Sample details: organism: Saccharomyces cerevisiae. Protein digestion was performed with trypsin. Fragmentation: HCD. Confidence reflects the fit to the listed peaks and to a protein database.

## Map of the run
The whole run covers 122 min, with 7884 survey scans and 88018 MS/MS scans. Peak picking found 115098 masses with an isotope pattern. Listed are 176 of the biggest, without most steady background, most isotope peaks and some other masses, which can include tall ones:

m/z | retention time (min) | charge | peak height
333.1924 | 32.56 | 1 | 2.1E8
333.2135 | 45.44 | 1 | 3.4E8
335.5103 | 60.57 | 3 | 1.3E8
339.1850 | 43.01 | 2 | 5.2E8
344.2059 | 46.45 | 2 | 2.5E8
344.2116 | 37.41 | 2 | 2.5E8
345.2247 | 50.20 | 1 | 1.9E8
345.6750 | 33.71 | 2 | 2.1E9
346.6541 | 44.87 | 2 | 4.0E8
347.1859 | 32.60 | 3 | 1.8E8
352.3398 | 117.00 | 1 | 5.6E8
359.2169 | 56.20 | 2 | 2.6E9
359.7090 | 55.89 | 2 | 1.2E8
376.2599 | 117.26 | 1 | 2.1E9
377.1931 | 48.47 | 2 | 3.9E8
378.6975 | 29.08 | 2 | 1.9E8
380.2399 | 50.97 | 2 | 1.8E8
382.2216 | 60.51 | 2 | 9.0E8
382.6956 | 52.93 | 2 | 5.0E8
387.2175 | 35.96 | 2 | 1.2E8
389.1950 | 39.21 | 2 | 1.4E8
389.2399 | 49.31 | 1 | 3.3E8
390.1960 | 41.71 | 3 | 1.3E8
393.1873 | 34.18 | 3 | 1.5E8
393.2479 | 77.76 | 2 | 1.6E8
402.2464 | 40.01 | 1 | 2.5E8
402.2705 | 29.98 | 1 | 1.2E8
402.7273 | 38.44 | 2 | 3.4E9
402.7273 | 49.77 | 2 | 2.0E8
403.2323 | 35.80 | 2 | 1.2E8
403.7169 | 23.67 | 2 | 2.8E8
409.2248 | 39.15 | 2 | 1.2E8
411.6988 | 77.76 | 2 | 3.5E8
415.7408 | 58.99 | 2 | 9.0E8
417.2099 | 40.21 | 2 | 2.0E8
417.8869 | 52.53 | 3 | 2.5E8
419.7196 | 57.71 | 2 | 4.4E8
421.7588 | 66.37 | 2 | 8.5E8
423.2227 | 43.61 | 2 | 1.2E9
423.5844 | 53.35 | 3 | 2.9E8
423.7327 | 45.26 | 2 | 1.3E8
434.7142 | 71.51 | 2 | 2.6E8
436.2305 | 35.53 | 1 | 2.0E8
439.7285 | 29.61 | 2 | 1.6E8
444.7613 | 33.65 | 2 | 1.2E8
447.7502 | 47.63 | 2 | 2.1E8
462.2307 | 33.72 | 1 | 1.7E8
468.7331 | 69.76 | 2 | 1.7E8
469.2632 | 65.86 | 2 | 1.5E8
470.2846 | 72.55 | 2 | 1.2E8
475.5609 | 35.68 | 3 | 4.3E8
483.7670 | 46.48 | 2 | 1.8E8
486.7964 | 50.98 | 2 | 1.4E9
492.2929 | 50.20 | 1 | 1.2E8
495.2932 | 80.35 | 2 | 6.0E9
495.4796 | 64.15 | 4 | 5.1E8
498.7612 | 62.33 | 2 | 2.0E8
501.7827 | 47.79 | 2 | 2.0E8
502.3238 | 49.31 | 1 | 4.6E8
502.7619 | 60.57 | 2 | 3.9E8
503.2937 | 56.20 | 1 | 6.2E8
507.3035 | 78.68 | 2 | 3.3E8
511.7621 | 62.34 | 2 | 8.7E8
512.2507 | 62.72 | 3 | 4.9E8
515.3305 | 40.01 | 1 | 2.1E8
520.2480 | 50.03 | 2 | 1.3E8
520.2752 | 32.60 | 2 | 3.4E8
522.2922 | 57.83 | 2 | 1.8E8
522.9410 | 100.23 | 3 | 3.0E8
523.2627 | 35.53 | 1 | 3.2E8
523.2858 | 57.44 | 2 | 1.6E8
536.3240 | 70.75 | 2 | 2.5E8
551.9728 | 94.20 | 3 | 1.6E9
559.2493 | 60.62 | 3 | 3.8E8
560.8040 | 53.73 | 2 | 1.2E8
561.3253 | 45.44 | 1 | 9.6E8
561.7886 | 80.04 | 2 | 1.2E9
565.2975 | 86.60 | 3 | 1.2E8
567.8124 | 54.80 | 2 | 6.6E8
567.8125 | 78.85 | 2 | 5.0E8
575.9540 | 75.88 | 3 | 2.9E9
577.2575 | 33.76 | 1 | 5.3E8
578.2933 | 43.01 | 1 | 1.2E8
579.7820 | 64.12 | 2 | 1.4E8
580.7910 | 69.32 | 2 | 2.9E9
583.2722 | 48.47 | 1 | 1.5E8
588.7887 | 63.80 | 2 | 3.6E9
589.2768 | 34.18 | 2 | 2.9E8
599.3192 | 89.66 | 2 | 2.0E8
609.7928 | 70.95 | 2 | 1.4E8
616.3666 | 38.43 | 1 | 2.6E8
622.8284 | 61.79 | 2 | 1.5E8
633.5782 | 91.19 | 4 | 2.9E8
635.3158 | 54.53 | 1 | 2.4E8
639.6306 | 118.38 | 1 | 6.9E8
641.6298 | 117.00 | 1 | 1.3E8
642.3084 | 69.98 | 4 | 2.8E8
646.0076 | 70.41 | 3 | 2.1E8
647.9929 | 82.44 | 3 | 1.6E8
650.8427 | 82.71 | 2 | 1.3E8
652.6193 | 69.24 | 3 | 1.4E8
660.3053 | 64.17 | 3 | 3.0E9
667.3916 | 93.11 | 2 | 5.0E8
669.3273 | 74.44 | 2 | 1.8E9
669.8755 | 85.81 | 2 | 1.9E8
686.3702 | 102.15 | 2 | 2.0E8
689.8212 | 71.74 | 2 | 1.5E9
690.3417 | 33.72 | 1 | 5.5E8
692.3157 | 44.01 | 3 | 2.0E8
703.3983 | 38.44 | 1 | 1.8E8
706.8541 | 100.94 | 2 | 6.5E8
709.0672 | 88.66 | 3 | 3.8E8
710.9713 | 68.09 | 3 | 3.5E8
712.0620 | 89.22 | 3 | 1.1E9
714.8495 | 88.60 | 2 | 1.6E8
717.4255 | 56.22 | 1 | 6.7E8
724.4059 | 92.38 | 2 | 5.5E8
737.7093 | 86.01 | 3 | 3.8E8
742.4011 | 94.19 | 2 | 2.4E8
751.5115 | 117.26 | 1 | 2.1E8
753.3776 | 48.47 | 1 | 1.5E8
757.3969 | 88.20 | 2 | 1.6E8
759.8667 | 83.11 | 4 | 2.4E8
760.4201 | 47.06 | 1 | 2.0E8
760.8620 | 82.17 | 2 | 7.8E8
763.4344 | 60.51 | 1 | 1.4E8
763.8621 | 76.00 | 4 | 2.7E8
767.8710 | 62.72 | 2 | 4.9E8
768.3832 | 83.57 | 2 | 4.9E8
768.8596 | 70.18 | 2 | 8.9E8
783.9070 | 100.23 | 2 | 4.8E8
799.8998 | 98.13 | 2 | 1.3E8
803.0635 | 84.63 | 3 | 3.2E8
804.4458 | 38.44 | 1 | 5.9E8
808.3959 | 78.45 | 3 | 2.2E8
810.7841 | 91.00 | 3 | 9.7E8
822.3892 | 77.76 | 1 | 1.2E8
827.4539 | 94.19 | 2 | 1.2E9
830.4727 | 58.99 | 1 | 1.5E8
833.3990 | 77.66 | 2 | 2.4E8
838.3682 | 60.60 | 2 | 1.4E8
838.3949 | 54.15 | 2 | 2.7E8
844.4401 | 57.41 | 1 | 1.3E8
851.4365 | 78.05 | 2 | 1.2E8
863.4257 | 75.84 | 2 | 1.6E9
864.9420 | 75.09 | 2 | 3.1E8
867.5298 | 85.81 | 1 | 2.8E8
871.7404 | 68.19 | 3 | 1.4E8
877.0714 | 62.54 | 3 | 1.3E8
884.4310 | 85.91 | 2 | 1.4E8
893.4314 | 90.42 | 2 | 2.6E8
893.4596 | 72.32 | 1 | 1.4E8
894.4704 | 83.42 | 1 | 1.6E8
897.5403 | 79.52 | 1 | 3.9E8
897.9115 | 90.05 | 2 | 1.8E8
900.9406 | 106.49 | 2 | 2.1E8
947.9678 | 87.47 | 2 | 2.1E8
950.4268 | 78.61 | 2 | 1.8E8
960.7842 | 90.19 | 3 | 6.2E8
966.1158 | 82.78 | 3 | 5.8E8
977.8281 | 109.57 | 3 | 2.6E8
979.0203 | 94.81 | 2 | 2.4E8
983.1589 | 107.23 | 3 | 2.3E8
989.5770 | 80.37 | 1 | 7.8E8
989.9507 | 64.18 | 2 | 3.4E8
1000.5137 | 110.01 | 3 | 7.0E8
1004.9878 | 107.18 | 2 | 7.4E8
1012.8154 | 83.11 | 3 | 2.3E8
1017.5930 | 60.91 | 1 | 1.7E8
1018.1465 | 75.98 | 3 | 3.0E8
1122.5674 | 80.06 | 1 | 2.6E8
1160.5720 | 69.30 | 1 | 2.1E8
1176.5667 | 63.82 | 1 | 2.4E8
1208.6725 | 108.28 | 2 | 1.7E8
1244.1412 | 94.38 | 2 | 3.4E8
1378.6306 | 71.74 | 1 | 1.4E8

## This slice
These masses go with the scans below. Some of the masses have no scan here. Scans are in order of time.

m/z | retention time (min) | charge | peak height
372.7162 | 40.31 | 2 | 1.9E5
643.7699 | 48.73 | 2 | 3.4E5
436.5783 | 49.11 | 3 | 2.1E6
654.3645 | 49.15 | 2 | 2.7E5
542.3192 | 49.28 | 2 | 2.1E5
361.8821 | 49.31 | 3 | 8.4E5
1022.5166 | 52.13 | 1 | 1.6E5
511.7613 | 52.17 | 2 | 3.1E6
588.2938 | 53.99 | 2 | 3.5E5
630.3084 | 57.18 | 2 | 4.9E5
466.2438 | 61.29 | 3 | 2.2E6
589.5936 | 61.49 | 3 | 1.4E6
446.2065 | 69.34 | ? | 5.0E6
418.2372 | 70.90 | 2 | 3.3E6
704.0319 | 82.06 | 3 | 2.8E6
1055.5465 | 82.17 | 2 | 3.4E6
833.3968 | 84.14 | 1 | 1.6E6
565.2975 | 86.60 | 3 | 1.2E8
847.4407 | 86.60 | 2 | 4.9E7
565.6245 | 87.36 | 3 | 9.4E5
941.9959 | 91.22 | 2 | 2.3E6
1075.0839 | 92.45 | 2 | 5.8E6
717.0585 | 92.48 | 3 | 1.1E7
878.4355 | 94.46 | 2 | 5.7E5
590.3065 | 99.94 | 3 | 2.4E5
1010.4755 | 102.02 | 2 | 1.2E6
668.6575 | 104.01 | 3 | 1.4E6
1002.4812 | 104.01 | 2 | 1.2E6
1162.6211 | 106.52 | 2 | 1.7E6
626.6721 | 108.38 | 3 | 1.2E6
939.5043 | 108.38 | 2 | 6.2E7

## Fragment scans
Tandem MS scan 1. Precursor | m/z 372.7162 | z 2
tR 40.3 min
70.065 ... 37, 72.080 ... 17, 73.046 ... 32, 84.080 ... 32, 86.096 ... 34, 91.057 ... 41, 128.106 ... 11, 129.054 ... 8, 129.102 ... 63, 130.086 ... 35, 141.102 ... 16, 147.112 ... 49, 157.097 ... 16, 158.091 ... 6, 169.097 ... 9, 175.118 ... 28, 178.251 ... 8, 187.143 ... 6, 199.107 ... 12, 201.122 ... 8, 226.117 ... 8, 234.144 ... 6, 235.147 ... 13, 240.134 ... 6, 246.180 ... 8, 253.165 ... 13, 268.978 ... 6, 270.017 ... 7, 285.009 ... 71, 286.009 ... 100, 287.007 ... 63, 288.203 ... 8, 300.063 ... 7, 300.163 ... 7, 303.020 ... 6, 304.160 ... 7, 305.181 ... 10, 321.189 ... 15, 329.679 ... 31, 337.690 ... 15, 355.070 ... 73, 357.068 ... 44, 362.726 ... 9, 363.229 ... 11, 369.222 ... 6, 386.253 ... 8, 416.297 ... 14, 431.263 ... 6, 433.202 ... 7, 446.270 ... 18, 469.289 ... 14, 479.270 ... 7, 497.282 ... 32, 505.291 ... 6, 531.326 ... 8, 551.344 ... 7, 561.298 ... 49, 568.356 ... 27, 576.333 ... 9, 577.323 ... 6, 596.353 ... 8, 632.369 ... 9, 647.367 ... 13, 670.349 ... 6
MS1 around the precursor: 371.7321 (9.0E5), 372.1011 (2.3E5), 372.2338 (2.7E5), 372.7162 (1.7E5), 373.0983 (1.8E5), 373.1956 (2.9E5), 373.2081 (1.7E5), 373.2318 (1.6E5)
Call: unidentified

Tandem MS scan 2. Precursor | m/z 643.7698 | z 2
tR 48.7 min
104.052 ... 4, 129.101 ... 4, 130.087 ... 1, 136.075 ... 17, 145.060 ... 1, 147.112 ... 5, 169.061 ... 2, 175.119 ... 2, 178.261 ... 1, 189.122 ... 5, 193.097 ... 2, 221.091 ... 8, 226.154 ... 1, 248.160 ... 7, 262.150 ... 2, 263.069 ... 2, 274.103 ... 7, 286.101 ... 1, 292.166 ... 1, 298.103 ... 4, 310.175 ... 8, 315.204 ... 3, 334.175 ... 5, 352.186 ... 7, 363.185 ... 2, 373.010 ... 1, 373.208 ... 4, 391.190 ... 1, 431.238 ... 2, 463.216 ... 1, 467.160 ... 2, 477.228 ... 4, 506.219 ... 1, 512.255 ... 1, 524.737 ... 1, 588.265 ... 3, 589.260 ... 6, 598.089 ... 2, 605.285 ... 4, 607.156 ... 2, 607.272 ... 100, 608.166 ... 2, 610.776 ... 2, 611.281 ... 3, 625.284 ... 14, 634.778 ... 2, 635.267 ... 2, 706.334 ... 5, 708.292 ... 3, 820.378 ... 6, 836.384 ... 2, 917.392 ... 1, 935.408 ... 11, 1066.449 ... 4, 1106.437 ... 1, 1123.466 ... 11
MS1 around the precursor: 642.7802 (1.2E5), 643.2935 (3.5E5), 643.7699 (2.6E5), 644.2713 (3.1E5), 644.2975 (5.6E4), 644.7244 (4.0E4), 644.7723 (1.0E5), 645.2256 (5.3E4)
Call: YGMDNTQNDTK
How sure: 0.99
Ions assigned:
mz,ion
147.112,y_1+
248.160,y_2+
363.185,y_3+
477.228,y_4+
605.285,y_5+
706.334,y_6+
820.378,y_7+
935.408,y_8+
1066.449,y_9+
1123.466,y_10+
221.091,b_2+
467.160,b_4+
129.101,y_1-H2O+
130.087,y_1-NH3+
588.265,y_5-NH3+
917.392,y_8-H2O+
1106.437,y_10-NH3+
193.097,a_2+
104.052,immonium M
136.075,immonium Y

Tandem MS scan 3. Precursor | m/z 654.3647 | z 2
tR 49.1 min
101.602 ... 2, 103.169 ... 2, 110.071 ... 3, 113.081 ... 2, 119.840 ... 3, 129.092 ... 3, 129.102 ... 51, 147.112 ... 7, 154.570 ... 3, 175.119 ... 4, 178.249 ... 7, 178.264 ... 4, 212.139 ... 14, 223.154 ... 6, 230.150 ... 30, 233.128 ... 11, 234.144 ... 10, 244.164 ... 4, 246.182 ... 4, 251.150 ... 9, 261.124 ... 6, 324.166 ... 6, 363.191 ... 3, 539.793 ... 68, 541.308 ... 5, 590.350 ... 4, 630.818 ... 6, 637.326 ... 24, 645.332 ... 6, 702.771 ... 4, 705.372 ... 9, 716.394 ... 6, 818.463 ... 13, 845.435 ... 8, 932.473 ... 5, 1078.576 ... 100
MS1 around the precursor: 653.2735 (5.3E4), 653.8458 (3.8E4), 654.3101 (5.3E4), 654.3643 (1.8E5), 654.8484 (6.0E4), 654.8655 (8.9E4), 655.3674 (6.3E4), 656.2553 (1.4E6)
Call: TKPYLDKVESK
How sure: 0.99
Ions assigned:
mz,ion
147.112,y_1+
234.144,y_2+
363.191,y_3+
590.350,y_5+
705.372,y_6+
818.463,y_7+
1078.576,y_9+
539.793,y_9++
230.150,b_2+
129.102,y_1-H2O+
212.139,b_2-H2O+
233.128,int(PY-CO)
261.124,int(PY)
716.394,int(PYLDKV)

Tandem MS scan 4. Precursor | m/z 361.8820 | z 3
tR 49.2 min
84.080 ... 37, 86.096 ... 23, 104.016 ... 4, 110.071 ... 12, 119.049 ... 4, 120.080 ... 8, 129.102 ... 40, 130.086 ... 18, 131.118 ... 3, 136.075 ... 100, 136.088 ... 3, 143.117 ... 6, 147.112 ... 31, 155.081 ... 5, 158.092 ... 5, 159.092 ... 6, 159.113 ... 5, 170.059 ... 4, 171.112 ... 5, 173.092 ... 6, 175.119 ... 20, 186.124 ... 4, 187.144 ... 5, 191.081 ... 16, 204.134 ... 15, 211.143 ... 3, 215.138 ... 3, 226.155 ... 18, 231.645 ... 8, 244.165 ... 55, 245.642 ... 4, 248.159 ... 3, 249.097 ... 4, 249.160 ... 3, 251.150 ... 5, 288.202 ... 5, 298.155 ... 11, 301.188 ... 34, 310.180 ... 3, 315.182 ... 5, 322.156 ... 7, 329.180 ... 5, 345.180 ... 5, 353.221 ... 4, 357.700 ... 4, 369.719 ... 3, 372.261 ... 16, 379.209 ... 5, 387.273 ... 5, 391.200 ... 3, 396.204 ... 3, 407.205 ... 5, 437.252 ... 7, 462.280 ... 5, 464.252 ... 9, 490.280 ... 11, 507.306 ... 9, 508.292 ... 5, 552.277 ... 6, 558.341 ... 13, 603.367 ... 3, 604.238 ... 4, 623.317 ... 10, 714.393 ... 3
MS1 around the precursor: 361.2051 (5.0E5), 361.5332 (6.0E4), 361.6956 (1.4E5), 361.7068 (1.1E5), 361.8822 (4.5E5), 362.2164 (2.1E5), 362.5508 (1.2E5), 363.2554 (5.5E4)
Call: KLQHLYPGK
How sure: 0.99
Ions assigned:
mz,ion
147.112,y_1+
204.134,y_2+
301.188,y_3+
464.252,y_4+
714.393,y_6+
357.700,y_6++
507.306,b_4+
129.102,y_1-H2O+
130.086,y_1-NH3+
186.124,y_2-H2O+
353.221,b_3-NH3+
490.280,b_4-NH3+
245.642,b_4-NH3++
603.367,b_5-NH3+
155.081,int(PG)
251.150,int(HL)
379.209,int(LQH)
84.080,immonium K-NH3
86.096,immonium L/I
110.071,immonium H
136.075,immonium Y

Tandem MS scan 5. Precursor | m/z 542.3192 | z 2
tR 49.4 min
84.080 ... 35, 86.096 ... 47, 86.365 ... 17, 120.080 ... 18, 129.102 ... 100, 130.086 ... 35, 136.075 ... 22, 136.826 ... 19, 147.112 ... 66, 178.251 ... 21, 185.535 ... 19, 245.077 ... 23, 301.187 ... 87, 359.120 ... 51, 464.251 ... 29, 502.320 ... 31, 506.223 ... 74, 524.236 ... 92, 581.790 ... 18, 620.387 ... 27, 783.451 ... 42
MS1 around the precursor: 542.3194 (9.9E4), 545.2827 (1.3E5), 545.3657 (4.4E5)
Same neutral mass as scan 4, in a different charge state and at about the same time. Shared peaks include that scan's y_1+, y_3+ and y_4+.
Call: KLQHLYPGK
How sure: 0.90
Ions assigned:
mz,ion
147.112,y_1+
301.187,y_3+
464.251,y_4+
620.387,b_5+
783.451,b_6+
129.102,y_1-H2O+
130.086,y_1-NH3+
84.080,immonium K-NH3
86.096,immonium L/I
136.075,immonium Y

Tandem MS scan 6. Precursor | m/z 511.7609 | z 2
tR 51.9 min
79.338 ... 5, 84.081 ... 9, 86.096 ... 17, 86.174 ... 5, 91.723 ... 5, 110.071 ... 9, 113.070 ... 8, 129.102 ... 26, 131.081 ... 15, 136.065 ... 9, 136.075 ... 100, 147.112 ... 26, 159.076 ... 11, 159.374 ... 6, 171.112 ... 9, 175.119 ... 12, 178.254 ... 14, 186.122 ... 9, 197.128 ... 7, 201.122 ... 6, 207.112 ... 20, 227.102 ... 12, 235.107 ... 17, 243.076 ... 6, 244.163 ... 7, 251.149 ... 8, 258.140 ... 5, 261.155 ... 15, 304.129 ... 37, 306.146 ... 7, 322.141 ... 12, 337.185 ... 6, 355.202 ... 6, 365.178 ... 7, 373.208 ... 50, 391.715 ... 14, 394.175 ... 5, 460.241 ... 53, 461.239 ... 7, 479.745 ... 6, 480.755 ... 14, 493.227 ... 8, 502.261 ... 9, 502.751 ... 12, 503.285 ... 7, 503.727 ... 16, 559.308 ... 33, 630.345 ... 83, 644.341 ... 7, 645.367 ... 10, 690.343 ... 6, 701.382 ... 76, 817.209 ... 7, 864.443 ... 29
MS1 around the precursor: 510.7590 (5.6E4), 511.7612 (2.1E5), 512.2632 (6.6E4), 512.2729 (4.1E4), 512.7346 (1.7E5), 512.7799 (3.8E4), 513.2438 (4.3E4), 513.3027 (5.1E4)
Call: GTYAAVSPEK
How sure: 0.99
Ions assigned:
mz,ion
147.112,y_1+
373.208,y_3+
460.241,y_4+
559.308,y_5+
630.345,y_6+
701.382,y_7+
864.443,y_8+
159.076,b_2+
322.141,b_3+
129.102,y_1-H2O+
304.129,b_3-H2O+
131.081,a_2+
502.751,precursor-H2O++
171.112,int(AV)
207.112,int(YA-CO)
227.102,int(PE)
235.107,int(YA)
306.146,int(YAA)
84.081,immonium K-NH3
136.075,immonium Y

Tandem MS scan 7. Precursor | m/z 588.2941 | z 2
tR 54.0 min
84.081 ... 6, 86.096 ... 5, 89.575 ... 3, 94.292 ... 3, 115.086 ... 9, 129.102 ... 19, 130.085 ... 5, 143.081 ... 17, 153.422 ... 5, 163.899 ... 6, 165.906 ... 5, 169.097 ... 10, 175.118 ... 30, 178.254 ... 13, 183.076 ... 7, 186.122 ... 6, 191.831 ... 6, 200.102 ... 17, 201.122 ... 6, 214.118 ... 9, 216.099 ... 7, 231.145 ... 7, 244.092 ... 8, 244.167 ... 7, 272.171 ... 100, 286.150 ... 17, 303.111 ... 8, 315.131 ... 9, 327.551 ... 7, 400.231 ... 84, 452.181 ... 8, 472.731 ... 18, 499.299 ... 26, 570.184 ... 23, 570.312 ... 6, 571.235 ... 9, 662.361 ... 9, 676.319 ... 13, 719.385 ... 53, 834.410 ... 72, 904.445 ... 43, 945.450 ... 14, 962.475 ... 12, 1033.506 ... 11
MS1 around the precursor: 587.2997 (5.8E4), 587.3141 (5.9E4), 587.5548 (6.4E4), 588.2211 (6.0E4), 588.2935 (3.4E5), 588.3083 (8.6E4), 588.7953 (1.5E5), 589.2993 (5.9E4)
Call: AAAQDGYVPQR
How sure: 0.99
Ions assigned:
mz,ion
175.118,y_1+
400.231,y_3+
499.299,y_4+
662.361,y_5+
719.385,y_6+
834.410,y_7+
962.475,y_8+
1033.506,y_9+
143.081,b_2+
214.118,b_3+
286.150,y_2-NH3+
945.450,y_8-NH3+
472.731,y_8-H2O++
115.086,a_2+
186.122,a_3+
200.102,int(AQ)
216.099,int(QD-CO)
244.092,int(QD)
315.131,int(AQD)

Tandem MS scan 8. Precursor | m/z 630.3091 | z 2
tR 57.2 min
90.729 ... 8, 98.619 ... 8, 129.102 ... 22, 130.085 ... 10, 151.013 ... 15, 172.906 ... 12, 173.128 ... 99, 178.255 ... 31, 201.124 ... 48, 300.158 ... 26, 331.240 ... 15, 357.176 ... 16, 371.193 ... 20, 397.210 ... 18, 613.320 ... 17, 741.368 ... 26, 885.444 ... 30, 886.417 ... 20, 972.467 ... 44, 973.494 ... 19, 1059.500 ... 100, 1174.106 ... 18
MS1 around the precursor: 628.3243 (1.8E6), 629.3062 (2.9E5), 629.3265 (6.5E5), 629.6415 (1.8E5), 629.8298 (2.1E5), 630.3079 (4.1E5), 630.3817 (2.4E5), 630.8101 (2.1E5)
Call: SLSSGSGSSIYSK
How sure: 0.90
Ions assigned:
mz,ion
397.210,y_3+
371.193,y_7++
972.467,y_10+
1059.500,y_11+
201.124,b_2+
129.102,y_1-H2O+
130.085,y_1-NH3+
357.176,b_4-H2O+
173.128,a_2+

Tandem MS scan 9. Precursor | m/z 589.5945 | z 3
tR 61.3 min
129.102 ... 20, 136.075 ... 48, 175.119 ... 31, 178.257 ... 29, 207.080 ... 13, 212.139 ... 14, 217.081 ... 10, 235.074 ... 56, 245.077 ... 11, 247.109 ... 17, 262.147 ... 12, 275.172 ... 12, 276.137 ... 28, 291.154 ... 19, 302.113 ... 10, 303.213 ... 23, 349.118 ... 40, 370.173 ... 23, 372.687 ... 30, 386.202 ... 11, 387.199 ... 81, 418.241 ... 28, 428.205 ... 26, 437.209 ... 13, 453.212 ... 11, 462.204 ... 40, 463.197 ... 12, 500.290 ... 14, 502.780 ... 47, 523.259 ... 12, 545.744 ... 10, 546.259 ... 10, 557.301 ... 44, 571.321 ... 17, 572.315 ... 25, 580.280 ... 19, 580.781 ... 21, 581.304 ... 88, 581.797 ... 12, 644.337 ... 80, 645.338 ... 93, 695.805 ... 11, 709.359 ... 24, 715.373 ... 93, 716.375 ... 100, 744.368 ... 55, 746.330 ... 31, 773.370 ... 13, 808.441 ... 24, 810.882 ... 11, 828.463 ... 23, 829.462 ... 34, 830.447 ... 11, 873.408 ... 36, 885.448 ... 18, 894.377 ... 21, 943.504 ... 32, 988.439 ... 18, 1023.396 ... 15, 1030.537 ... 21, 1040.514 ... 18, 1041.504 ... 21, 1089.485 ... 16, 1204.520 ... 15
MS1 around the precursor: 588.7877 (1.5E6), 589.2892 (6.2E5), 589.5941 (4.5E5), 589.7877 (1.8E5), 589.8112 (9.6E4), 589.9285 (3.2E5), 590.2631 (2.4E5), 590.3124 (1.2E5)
Call: M[Oxidation]KTWDTDEYYDRK
How sure: 0.99
Ions assigned:
mz,ion
303.213,y_2+
418.241,y_3+
581.304,y_4+
291.154,y_4++
744.368,y_5+
372.687,y_5++
873.408,y_6+
437.209,y_6++
988.439,y_7+
1089.485,y_8+
1204.520,y_9+
695.805,y_10++
746.330,y_11++
276.137,b_2+
894.377,b_7+
1023.396,b_8+
129.102,y_1-H2O+
428.205,y_6-H2O++
212.139,b_2-CH4SO+
136.075,immonium Y

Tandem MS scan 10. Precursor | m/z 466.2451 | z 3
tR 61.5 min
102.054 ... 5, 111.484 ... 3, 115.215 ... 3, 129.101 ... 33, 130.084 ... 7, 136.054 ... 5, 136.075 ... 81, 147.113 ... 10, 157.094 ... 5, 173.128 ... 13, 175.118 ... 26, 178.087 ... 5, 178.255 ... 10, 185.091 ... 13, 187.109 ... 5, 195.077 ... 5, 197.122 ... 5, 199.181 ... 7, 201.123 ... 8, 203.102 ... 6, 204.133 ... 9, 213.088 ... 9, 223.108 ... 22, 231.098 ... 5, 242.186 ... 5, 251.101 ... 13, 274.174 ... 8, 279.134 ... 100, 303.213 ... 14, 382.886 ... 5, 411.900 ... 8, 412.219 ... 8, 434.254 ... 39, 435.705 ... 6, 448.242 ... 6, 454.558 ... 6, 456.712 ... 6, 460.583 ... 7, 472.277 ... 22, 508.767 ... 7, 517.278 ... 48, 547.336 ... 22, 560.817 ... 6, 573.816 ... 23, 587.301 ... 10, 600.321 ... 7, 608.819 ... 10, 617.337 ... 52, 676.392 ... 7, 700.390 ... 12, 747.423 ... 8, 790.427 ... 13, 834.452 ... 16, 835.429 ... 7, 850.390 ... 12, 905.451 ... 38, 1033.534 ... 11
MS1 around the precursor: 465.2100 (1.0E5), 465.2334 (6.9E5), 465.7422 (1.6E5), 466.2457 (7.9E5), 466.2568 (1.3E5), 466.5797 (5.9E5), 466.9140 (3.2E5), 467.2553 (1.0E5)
Call: YSLKDNEIMKR
How sure: 0.99
Ions assigned:
mz,ion
175.118,y_1+
303.213,y_2+
434.254,y_3+
547.336,y_4+
274.174,y_4++
676.392,y_5+
790.427,y_6+
905.451,y_7+
1033.534,y_8+
517.278,y_8++
573.816,y_9++
617.337,y_10++
251.101,b_2+
850.390,b_7+
508.767,y_8-NH3++
608.819,y_10-NH3++
223.108,a_2+
173.128,int(SL-CO)
201.123,int(SL)
242.186,int(LK)
102.054,immonium E
136.075,immonium Y

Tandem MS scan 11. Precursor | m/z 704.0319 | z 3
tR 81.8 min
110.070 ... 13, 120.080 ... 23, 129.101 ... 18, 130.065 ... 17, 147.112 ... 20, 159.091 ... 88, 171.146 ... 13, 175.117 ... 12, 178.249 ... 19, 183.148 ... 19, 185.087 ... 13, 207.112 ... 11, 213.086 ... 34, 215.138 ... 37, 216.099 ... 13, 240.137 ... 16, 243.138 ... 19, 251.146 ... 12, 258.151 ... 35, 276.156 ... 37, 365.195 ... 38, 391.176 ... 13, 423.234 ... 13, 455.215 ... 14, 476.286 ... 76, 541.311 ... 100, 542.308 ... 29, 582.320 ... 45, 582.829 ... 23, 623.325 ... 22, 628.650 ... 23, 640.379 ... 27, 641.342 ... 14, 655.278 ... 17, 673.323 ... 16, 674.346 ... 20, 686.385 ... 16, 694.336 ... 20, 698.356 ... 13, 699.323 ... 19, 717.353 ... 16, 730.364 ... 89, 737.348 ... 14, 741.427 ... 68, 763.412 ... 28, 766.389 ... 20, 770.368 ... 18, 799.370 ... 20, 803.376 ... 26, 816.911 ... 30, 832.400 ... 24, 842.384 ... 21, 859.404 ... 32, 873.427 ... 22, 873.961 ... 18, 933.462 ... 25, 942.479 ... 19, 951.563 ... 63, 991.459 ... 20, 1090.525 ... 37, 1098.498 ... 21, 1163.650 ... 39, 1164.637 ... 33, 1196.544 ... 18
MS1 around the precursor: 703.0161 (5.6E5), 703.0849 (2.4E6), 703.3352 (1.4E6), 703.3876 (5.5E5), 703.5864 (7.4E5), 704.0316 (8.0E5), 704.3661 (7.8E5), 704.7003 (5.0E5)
Call: INHLGLDVFNKEPEIDEK
How sure: 0.90
Ions assigned:
mz,ion
147.112,y_1+
276.156,y_2+
730.364,y_6+
859.404,y_7+
674.346,y_11++
816.911,y_14++
365.195,b_3+
763.412,b_7+
129.101,y_1-H2O+
842.384,y_7-NH3+
933.462,y_16-NH3++
423.234,b_8-NH3++
698.356,precursor-NH3+++
455.215,int(PEID)
110.070,immonium H
120.080,immonium F

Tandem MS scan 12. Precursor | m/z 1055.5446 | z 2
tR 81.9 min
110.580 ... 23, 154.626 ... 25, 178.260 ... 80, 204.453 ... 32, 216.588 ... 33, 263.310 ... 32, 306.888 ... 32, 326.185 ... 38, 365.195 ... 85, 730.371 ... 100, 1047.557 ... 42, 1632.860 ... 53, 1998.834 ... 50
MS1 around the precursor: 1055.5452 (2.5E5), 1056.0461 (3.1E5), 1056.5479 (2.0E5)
Call: INHLGLDVFNKEPEIDEK
How sure: 0.60
Ions assigned:
mz,ion
730.371,y_6+
365.195,b_3+

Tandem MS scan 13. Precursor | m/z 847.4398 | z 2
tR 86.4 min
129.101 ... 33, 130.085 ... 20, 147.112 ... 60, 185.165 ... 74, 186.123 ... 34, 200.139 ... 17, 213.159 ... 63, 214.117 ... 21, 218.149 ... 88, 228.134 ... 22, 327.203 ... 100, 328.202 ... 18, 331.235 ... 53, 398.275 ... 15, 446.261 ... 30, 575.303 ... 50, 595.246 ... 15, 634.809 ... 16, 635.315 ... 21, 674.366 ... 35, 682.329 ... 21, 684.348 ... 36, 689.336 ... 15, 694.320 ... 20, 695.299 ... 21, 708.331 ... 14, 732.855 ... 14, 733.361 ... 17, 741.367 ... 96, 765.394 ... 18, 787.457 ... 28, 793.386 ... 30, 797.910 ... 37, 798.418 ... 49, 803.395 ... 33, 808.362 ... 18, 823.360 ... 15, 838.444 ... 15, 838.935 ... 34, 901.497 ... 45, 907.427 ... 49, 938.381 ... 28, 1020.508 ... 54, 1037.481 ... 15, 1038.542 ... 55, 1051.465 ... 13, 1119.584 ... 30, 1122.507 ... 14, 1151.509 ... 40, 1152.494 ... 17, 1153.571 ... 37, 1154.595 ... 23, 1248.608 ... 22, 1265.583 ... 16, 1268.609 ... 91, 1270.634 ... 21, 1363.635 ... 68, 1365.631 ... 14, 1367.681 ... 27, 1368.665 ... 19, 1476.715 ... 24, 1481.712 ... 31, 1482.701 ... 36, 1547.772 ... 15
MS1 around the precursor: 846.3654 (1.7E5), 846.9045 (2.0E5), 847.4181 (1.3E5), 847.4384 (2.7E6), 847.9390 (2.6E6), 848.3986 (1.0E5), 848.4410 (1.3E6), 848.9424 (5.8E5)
Call: VLNVDDHNLVEDLAK
How sure: 0.99
Ions assigned:
mz,ion
147.112,y_1+
218.149,y_2+
331.235,y_3+
446.261,y_4+
575.303,y_5+
674.366,y_6+
787.457,y_7+
901.497,y_8+
1038.542,y_9+
1153.571,y_10+
1268.609,y_11+
634.809,y_11++
1367.681,y_12+
684.348,y_12++
1481.712,y_13+
741.367,y_13++
797.910,y_14++
213.159,b_2+
327.203,b_3+
793.386,b_7+
907.427,b_8+
1020.508,b_9+
1119.584,b_10+
1248.608,b_11+
1363.635,b_12+
682.329,b_12++
1476.715,b_13+
1547.772,b_14+
129.101,y_1-H2O+
130.085,y_1-NH3+
200.139,y_2-H2O+
732.855,y_13-NH3++
765.394,b_14-H2O++
185.165,a_2+
838.444,precursor-H2O++
838.935,precursor-NH3++
186.123,int(NV-CO)
214.117,int(NV)
228.134,int(LN)
635.315,y_11++ iso1
733.361,y_13-NH3++ iso1
798.418,y_14++ iso1

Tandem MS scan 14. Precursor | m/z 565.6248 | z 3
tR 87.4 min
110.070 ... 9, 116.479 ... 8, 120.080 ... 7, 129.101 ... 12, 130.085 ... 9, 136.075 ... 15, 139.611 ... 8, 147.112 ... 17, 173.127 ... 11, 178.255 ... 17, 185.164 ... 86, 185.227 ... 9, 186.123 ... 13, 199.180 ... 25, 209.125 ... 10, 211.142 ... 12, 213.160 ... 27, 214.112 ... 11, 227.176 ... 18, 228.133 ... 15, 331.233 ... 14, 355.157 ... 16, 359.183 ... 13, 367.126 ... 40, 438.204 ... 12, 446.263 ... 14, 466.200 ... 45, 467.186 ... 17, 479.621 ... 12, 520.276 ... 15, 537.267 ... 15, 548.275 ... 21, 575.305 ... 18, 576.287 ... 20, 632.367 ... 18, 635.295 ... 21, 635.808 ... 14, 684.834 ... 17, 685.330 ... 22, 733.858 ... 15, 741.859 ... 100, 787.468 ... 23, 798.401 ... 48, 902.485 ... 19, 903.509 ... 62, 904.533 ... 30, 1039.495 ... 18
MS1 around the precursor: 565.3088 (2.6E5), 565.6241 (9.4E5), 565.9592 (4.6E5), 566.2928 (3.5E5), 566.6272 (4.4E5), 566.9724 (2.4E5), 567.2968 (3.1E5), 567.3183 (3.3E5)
Relative to scan 13, the neutral mass is about 0.99 Da heavier. The peaks in common include scan 13's b_2+, y_1+, y_3+, y_4+, y_5+ and y_7+. Shifted by that mass, divided by the ion's charge: scan 13's y_8+ to 902.485, y_11++ to 635.295, y_12++ to 684.834, y_13++ to 741.859, y_14++ to 798.401.
Call: VLNVDDHN[Deamidated]LVEDLAK
How sure: 0.98
Ions assigned:
mz,ion
147.112,y_1+
331.233,y_3+
446.263,y_4+
575.305,y_5+
787.468,y_7+
902.485,y_8+
520.276,y_9++
635.295,y_11++
684.834,y_12++
741.859,y_13++
798.401,y_14++
213.160,b_2+
129.101,y_1-H2O+
130.085,y_1-NH3+
185.164,a_2+
228.133,int(LN)
467.186,int(VDDH)
110.070,immonium H
685.330,y_12++ iso1

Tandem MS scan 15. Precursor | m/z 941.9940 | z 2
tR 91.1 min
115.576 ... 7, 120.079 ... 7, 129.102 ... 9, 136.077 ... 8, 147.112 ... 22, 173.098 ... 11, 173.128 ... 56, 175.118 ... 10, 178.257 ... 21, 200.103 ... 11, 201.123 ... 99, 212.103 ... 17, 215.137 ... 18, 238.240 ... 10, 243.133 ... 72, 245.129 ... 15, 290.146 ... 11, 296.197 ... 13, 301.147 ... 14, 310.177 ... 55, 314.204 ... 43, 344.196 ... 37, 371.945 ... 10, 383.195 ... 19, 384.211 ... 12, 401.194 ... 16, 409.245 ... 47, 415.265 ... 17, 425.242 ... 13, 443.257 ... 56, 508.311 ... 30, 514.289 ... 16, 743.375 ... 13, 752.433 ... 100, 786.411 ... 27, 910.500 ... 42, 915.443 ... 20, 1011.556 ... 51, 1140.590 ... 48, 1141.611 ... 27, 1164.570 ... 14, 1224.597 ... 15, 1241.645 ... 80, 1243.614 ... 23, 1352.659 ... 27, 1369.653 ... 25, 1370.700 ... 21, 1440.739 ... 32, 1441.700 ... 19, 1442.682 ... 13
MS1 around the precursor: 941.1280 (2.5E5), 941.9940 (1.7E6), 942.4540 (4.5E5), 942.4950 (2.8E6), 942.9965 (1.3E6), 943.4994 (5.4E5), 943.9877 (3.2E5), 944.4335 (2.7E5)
Call: SILEAQTETGTPFVVYK
How sure: 0.99
Ions assigned:
mz,ion
147.112,y_1+
310.177,y_2+
409.245,y_3+
508.311,y_4+
752.433,y_6+
910.500,y_8+
1011.556,y_9+
1140.590,y_10+
1241.645,y_11+
1440.739,y_13+
201.123,b_2+
314.204,b_3+
443.257,b_4+
514.289,b_5+
129.102,y_1-H2O+
1224.597,y_11-NH3+
1352.659,y_12-NH3+
296.197,b_3-H2O+
425.242,b_4-H2O+
173.128,a_2+
200.103,int(AQ)
215.137,int(LE-CO)
243.133,int(LE)
245.129,int(PF)
344.196,int(PFV)
120.079,immonium F
136.077,immonium Y

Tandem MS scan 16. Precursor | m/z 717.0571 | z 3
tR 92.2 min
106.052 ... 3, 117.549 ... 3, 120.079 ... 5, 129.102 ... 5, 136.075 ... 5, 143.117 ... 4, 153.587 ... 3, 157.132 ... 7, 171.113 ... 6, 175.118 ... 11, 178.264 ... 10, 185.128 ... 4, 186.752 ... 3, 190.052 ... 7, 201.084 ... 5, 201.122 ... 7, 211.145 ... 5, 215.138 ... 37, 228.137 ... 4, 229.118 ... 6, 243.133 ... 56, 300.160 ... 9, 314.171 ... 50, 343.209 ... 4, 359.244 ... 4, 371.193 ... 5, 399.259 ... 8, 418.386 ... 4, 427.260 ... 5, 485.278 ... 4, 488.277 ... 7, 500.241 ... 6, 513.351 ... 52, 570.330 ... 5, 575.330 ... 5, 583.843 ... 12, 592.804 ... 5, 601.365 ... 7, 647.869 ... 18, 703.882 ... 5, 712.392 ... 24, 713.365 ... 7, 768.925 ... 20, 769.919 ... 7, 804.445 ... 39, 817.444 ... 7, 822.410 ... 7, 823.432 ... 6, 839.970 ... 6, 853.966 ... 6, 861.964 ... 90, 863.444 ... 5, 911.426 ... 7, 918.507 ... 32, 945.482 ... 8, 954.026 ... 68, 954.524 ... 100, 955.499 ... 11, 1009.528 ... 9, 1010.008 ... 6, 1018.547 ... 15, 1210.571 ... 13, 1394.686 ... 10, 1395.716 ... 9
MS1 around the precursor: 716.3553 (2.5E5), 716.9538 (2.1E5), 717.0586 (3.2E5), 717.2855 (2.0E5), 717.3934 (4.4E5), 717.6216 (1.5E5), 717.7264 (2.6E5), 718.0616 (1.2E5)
Call: LEAIDAIEQPSRPTDKPLR
How sure: 0.99
Ions assigned:
mz,ion
175.118,y_1+
513.351,y_4+
583.843,y_10++
647.869,y_11++
712.392,y_12++
768.925,y_13++
804.445,y_14++
861.964,y_15++
918.507,y_16++
954.026,y_17++
1018.547,y_18++
243.133,b_2+
314.171,b_3+
427.260,b_4+
575.330,y_10-NH3++
703.882,y_12-NH3++
1009.528,y_18-H2O++
215.138,a_2+
399.259,a_4+
185.128,int(AI)
201.122,int(ID-CO)
211.145,int(PL)
229.118,int(ID)
371.193,int(IEQ)
954.524,y_17++ iso1

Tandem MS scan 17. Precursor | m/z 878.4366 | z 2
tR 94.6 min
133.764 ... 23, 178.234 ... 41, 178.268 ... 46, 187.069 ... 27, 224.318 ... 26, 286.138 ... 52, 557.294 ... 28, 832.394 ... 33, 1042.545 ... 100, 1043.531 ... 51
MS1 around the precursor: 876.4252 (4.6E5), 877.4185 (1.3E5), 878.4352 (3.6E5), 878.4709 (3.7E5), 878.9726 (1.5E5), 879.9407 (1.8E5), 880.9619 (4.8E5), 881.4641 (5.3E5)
Call: DAVADLEPQELEELGK
How sure: 0.60
Ions assigned:
mz,ion
1042.545,y_9+
187.069,b_2+
286.138,b_3+
557.294,y_5-H2O+

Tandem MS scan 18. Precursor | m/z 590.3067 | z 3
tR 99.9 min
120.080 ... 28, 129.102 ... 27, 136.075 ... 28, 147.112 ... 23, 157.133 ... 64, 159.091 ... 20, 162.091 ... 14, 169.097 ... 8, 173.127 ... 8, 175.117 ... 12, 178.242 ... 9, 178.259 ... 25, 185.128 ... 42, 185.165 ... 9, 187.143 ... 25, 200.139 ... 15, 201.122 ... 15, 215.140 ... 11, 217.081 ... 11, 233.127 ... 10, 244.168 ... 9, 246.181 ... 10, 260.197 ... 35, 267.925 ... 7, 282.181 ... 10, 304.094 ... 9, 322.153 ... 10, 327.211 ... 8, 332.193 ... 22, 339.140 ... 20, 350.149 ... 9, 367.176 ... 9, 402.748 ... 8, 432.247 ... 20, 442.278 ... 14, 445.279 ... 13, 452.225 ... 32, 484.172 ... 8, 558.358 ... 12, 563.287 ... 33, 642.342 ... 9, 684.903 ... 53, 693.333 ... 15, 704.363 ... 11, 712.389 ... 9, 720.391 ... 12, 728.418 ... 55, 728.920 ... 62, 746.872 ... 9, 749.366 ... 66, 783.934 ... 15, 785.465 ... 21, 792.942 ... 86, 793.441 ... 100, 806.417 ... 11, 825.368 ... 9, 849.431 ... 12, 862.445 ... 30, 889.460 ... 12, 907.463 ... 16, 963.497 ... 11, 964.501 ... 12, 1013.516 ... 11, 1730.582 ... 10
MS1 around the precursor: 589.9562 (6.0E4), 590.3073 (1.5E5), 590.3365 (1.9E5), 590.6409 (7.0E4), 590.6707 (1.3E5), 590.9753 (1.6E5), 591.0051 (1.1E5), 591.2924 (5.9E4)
Call: SNHLPSGLTLWMGDIK
How sure: 0.99
Ions assigned:
mz,ion
147.112,y_1+
260.197,y_2+
432.247,y_4+
563.287,y_5+
749.366,y_6+
862.445,y_7+
963.497,y_8+
339.140,b_3+
452.225,b_4+
693.333,b_7+
806.417,b_8+
907.463,b_9+
129.102,y_1-H2O+
889.460,b_9-H2O+
304.094,int(MGD)
159.091,immonium W
964.501,y_8+ iso1

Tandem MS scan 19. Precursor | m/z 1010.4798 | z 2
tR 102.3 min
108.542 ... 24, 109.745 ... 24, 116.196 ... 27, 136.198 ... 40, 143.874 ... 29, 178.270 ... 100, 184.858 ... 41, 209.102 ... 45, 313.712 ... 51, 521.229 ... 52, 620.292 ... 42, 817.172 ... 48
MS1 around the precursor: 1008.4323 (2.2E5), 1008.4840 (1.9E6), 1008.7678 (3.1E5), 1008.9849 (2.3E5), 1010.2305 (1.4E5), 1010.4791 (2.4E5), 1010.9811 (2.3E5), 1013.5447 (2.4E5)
Call: HAPM[Oxidation]ISDEIYNIVMENK
How sure: 0.45
Runners-up: HAPMISDEIYNIVM[Oxidation]ENK [0.15]
Ions assigned for the leading candidate:
mz,ion
521.229,y_4+
209.102,b_2+

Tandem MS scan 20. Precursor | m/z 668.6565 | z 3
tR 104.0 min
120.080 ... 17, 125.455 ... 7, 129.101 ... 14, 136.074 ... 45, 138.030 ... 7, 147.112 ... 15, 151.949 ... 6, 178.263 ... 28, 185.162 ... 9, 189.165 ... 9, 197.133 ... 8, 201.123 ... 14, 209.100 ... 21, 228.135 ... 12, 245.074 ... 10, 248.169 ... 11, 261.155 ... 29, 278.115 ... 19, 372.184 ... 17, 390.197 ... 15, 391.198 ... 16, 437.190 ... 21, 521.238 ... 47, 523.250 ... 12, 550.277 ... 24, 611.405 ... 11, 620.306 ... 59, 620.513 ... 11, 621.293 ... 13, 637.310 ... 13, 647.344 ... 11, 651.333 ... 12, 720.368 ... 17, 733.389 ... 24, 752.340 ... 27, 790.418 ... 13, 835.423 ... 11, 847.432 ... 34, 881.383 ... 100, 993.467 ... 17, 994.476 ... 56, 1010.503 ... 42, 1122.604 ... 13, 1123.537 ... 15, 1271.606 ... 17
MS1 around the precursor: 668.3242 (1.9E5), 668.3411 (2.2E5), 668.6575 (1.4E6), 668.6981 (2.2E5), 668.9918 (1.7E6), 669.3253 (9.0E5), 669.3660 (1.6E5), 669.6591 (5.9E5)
Call: HAPMISDEIYNIVMENK
How sure: 0.99
Ions assigned:
mz,ion
147.112,y_1+
261.155,y_2+
390.197,y_3+
521.238,y_4+
620.306,y_5+
733.389,y_6+
847.432,y_7+
1010.503,y_8+
209.100,b_2+
550.277,b_5+
637.310,b_6+
752.340,b_7+
881.383,b_8+
129.101,y_1-H2O+
372.184,y_3-H2O+
993.467,y_8-NH3+
201.123,int(IS)
228.135,int(NI)
278.115,int(YN)
391.198,int(IYN)
136.074,immonium Y

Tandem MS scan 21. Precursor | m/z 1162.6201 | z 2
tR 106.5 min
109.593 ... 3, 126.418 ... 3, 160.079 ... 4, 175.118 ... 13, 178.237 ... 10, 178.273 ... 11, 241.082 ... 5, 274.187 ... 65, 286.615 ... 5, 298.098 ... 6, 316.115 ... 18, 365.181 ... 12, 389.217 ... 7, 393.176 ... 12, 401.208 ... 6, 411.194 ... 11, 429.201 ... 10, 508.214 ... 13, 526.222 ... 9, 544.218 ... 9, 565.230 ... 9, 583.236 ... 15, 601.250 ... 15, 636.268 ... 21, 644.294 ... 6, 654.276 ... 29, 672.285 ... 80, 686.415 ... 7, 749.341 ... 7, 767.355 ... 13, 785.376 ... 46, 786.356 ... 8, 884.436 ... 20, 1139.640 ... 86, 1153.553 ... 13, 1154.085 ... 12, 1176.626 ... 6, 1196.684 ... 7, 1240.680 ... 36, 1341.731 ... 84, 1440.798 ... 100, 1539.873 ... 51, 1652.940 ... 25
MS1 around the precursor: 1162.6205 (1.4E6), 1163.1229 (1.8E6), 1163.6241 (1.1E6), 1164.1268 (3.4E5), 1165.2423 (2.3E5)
Call: [Acetyl]-ESGIDGALVVTTPQEVALLDVR
How sure: 0.85
Ions assigned:
mz,ion
175.118,y_1+
274.187,y_2+
389.217,y_3+
686.415,y_6+
1139.640,y_10+
1240.680,y_11+
1341.731,y_12+
1440.798,y_13+
1539.873,y_14+
1652.940,y_15+
316.115,b_3+
429.201,b_4+
544.218,b_5+
601.250,b_6+
672.285,b_7+
785.376,b_8+
884.436,b_9+
241.082,b_2-H2O+
298.098,b_3-H2O+
411.194,b_4-H2O+
526.222,b_5-H2O+
583.236,b_6-H2O+
654.276,b_7-H2O+
767.355,b_8-H2O+
1154.085,precursor-NH3++

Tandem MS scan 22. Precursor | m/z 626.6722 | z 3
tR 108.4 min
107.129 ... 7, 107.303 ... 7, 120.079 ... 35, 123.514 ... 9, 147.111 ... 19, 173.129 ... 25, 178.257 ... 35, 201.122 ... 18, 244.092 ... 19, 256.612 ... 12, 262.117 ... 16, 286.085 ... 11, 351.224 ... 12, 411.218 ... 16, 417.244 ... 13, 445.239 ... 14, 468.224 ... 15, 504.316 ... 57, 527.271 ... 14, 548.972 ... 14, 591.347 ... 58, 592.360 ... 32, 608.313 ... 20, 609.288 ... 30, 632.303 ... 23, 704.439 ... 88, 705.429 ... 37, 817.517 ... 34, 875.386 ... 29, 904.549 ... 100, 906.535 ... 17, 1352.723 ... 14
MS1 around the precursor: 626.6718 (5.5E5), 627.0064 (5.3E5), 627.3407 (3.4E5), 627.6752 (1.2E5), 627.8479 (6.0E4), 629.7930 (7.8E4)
Call: GGFQELDQVSLLSPFLK
How sure: 0.99
Ions assigned:
mz,ion
147.111,y_1+
504.316,y_4+
591.347,y_5+
704.439,y_6+
817.517,y_7+
904.549,y_8+
262.117,b_3+
632.303,b_6+
875.386,b_8+
173.129,int(SL-CO)
201.122,int(SL)
244.092,int(DQ)
445.239,int(LSPF)
120.079,immonium F

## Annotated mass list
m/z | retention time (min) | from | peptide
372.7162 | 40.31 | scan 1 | no label
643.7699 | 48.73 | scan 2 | YGMDNTQNDTK
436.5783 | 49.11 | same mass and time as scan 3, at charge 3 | TKPYLDKVESK
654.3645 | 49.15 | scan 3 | TKPYLDKVESK
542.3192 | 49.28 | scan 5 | KLQHLYPGK
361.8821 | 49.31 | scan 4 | KLQHLYPGK
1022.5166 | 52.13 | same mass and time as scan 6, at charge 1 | GTYAAVSPEK
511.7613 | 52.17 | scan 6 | GTYAAVSPEK
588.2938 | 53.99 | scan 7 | AAAQDGYVPQR
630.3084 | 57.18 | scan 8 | SLSSGSGSSIYSK
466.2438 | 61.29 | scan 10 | YSLKDNEIMKR
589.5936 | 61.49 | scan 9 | M[Oxidation]KTWDTDEYYDRK
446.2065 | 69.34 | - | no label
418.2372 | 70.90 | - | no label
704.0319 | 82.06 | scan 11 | INHLGLDVFNKEPEIDEK
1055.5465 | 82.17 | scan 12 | INHLGLDVFNKEPEIDEK (uncertain)
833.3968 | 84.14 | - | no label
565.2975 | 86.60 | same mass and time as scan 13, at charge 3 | VLNVDDHNLVEDLAK
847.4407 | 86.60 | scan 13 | VLNVDDHNLVEDLAK
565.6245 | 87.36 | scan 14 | VLNVDDHN[Deamidated]LVEDLAK
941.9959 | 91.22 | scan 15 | SILEAQTETGTPFVVYK
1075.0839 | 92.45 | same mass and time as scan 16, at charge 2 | LEAIDAIEQPSRPTDKPLR
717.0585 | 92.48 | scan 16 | LEAIDAIEQPSRPTDKPLR
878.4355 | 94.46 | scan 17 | DAVADLEPQELEELGK (uncertain)
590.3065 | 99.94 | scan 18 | SNHLPSGLTLWMGDIK
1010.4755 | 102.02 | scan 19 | HAPM[Oxidation]ISDEIYNIVMENK (only a guess)
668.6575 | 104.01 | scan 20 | HAPMISDEIYNIVMENK
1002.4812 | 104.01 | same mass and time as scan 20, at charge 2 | HAPMISDEIYNIVMENK
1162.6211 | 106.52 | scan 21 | [Acetyl]-ESGIDGALVVTTPQEVALLDVR
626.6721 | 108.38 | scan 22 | GGFQELDQVSLLSPFLK
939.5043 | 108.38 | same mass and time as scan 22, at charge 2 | GGFQELDQVSLLSPFLK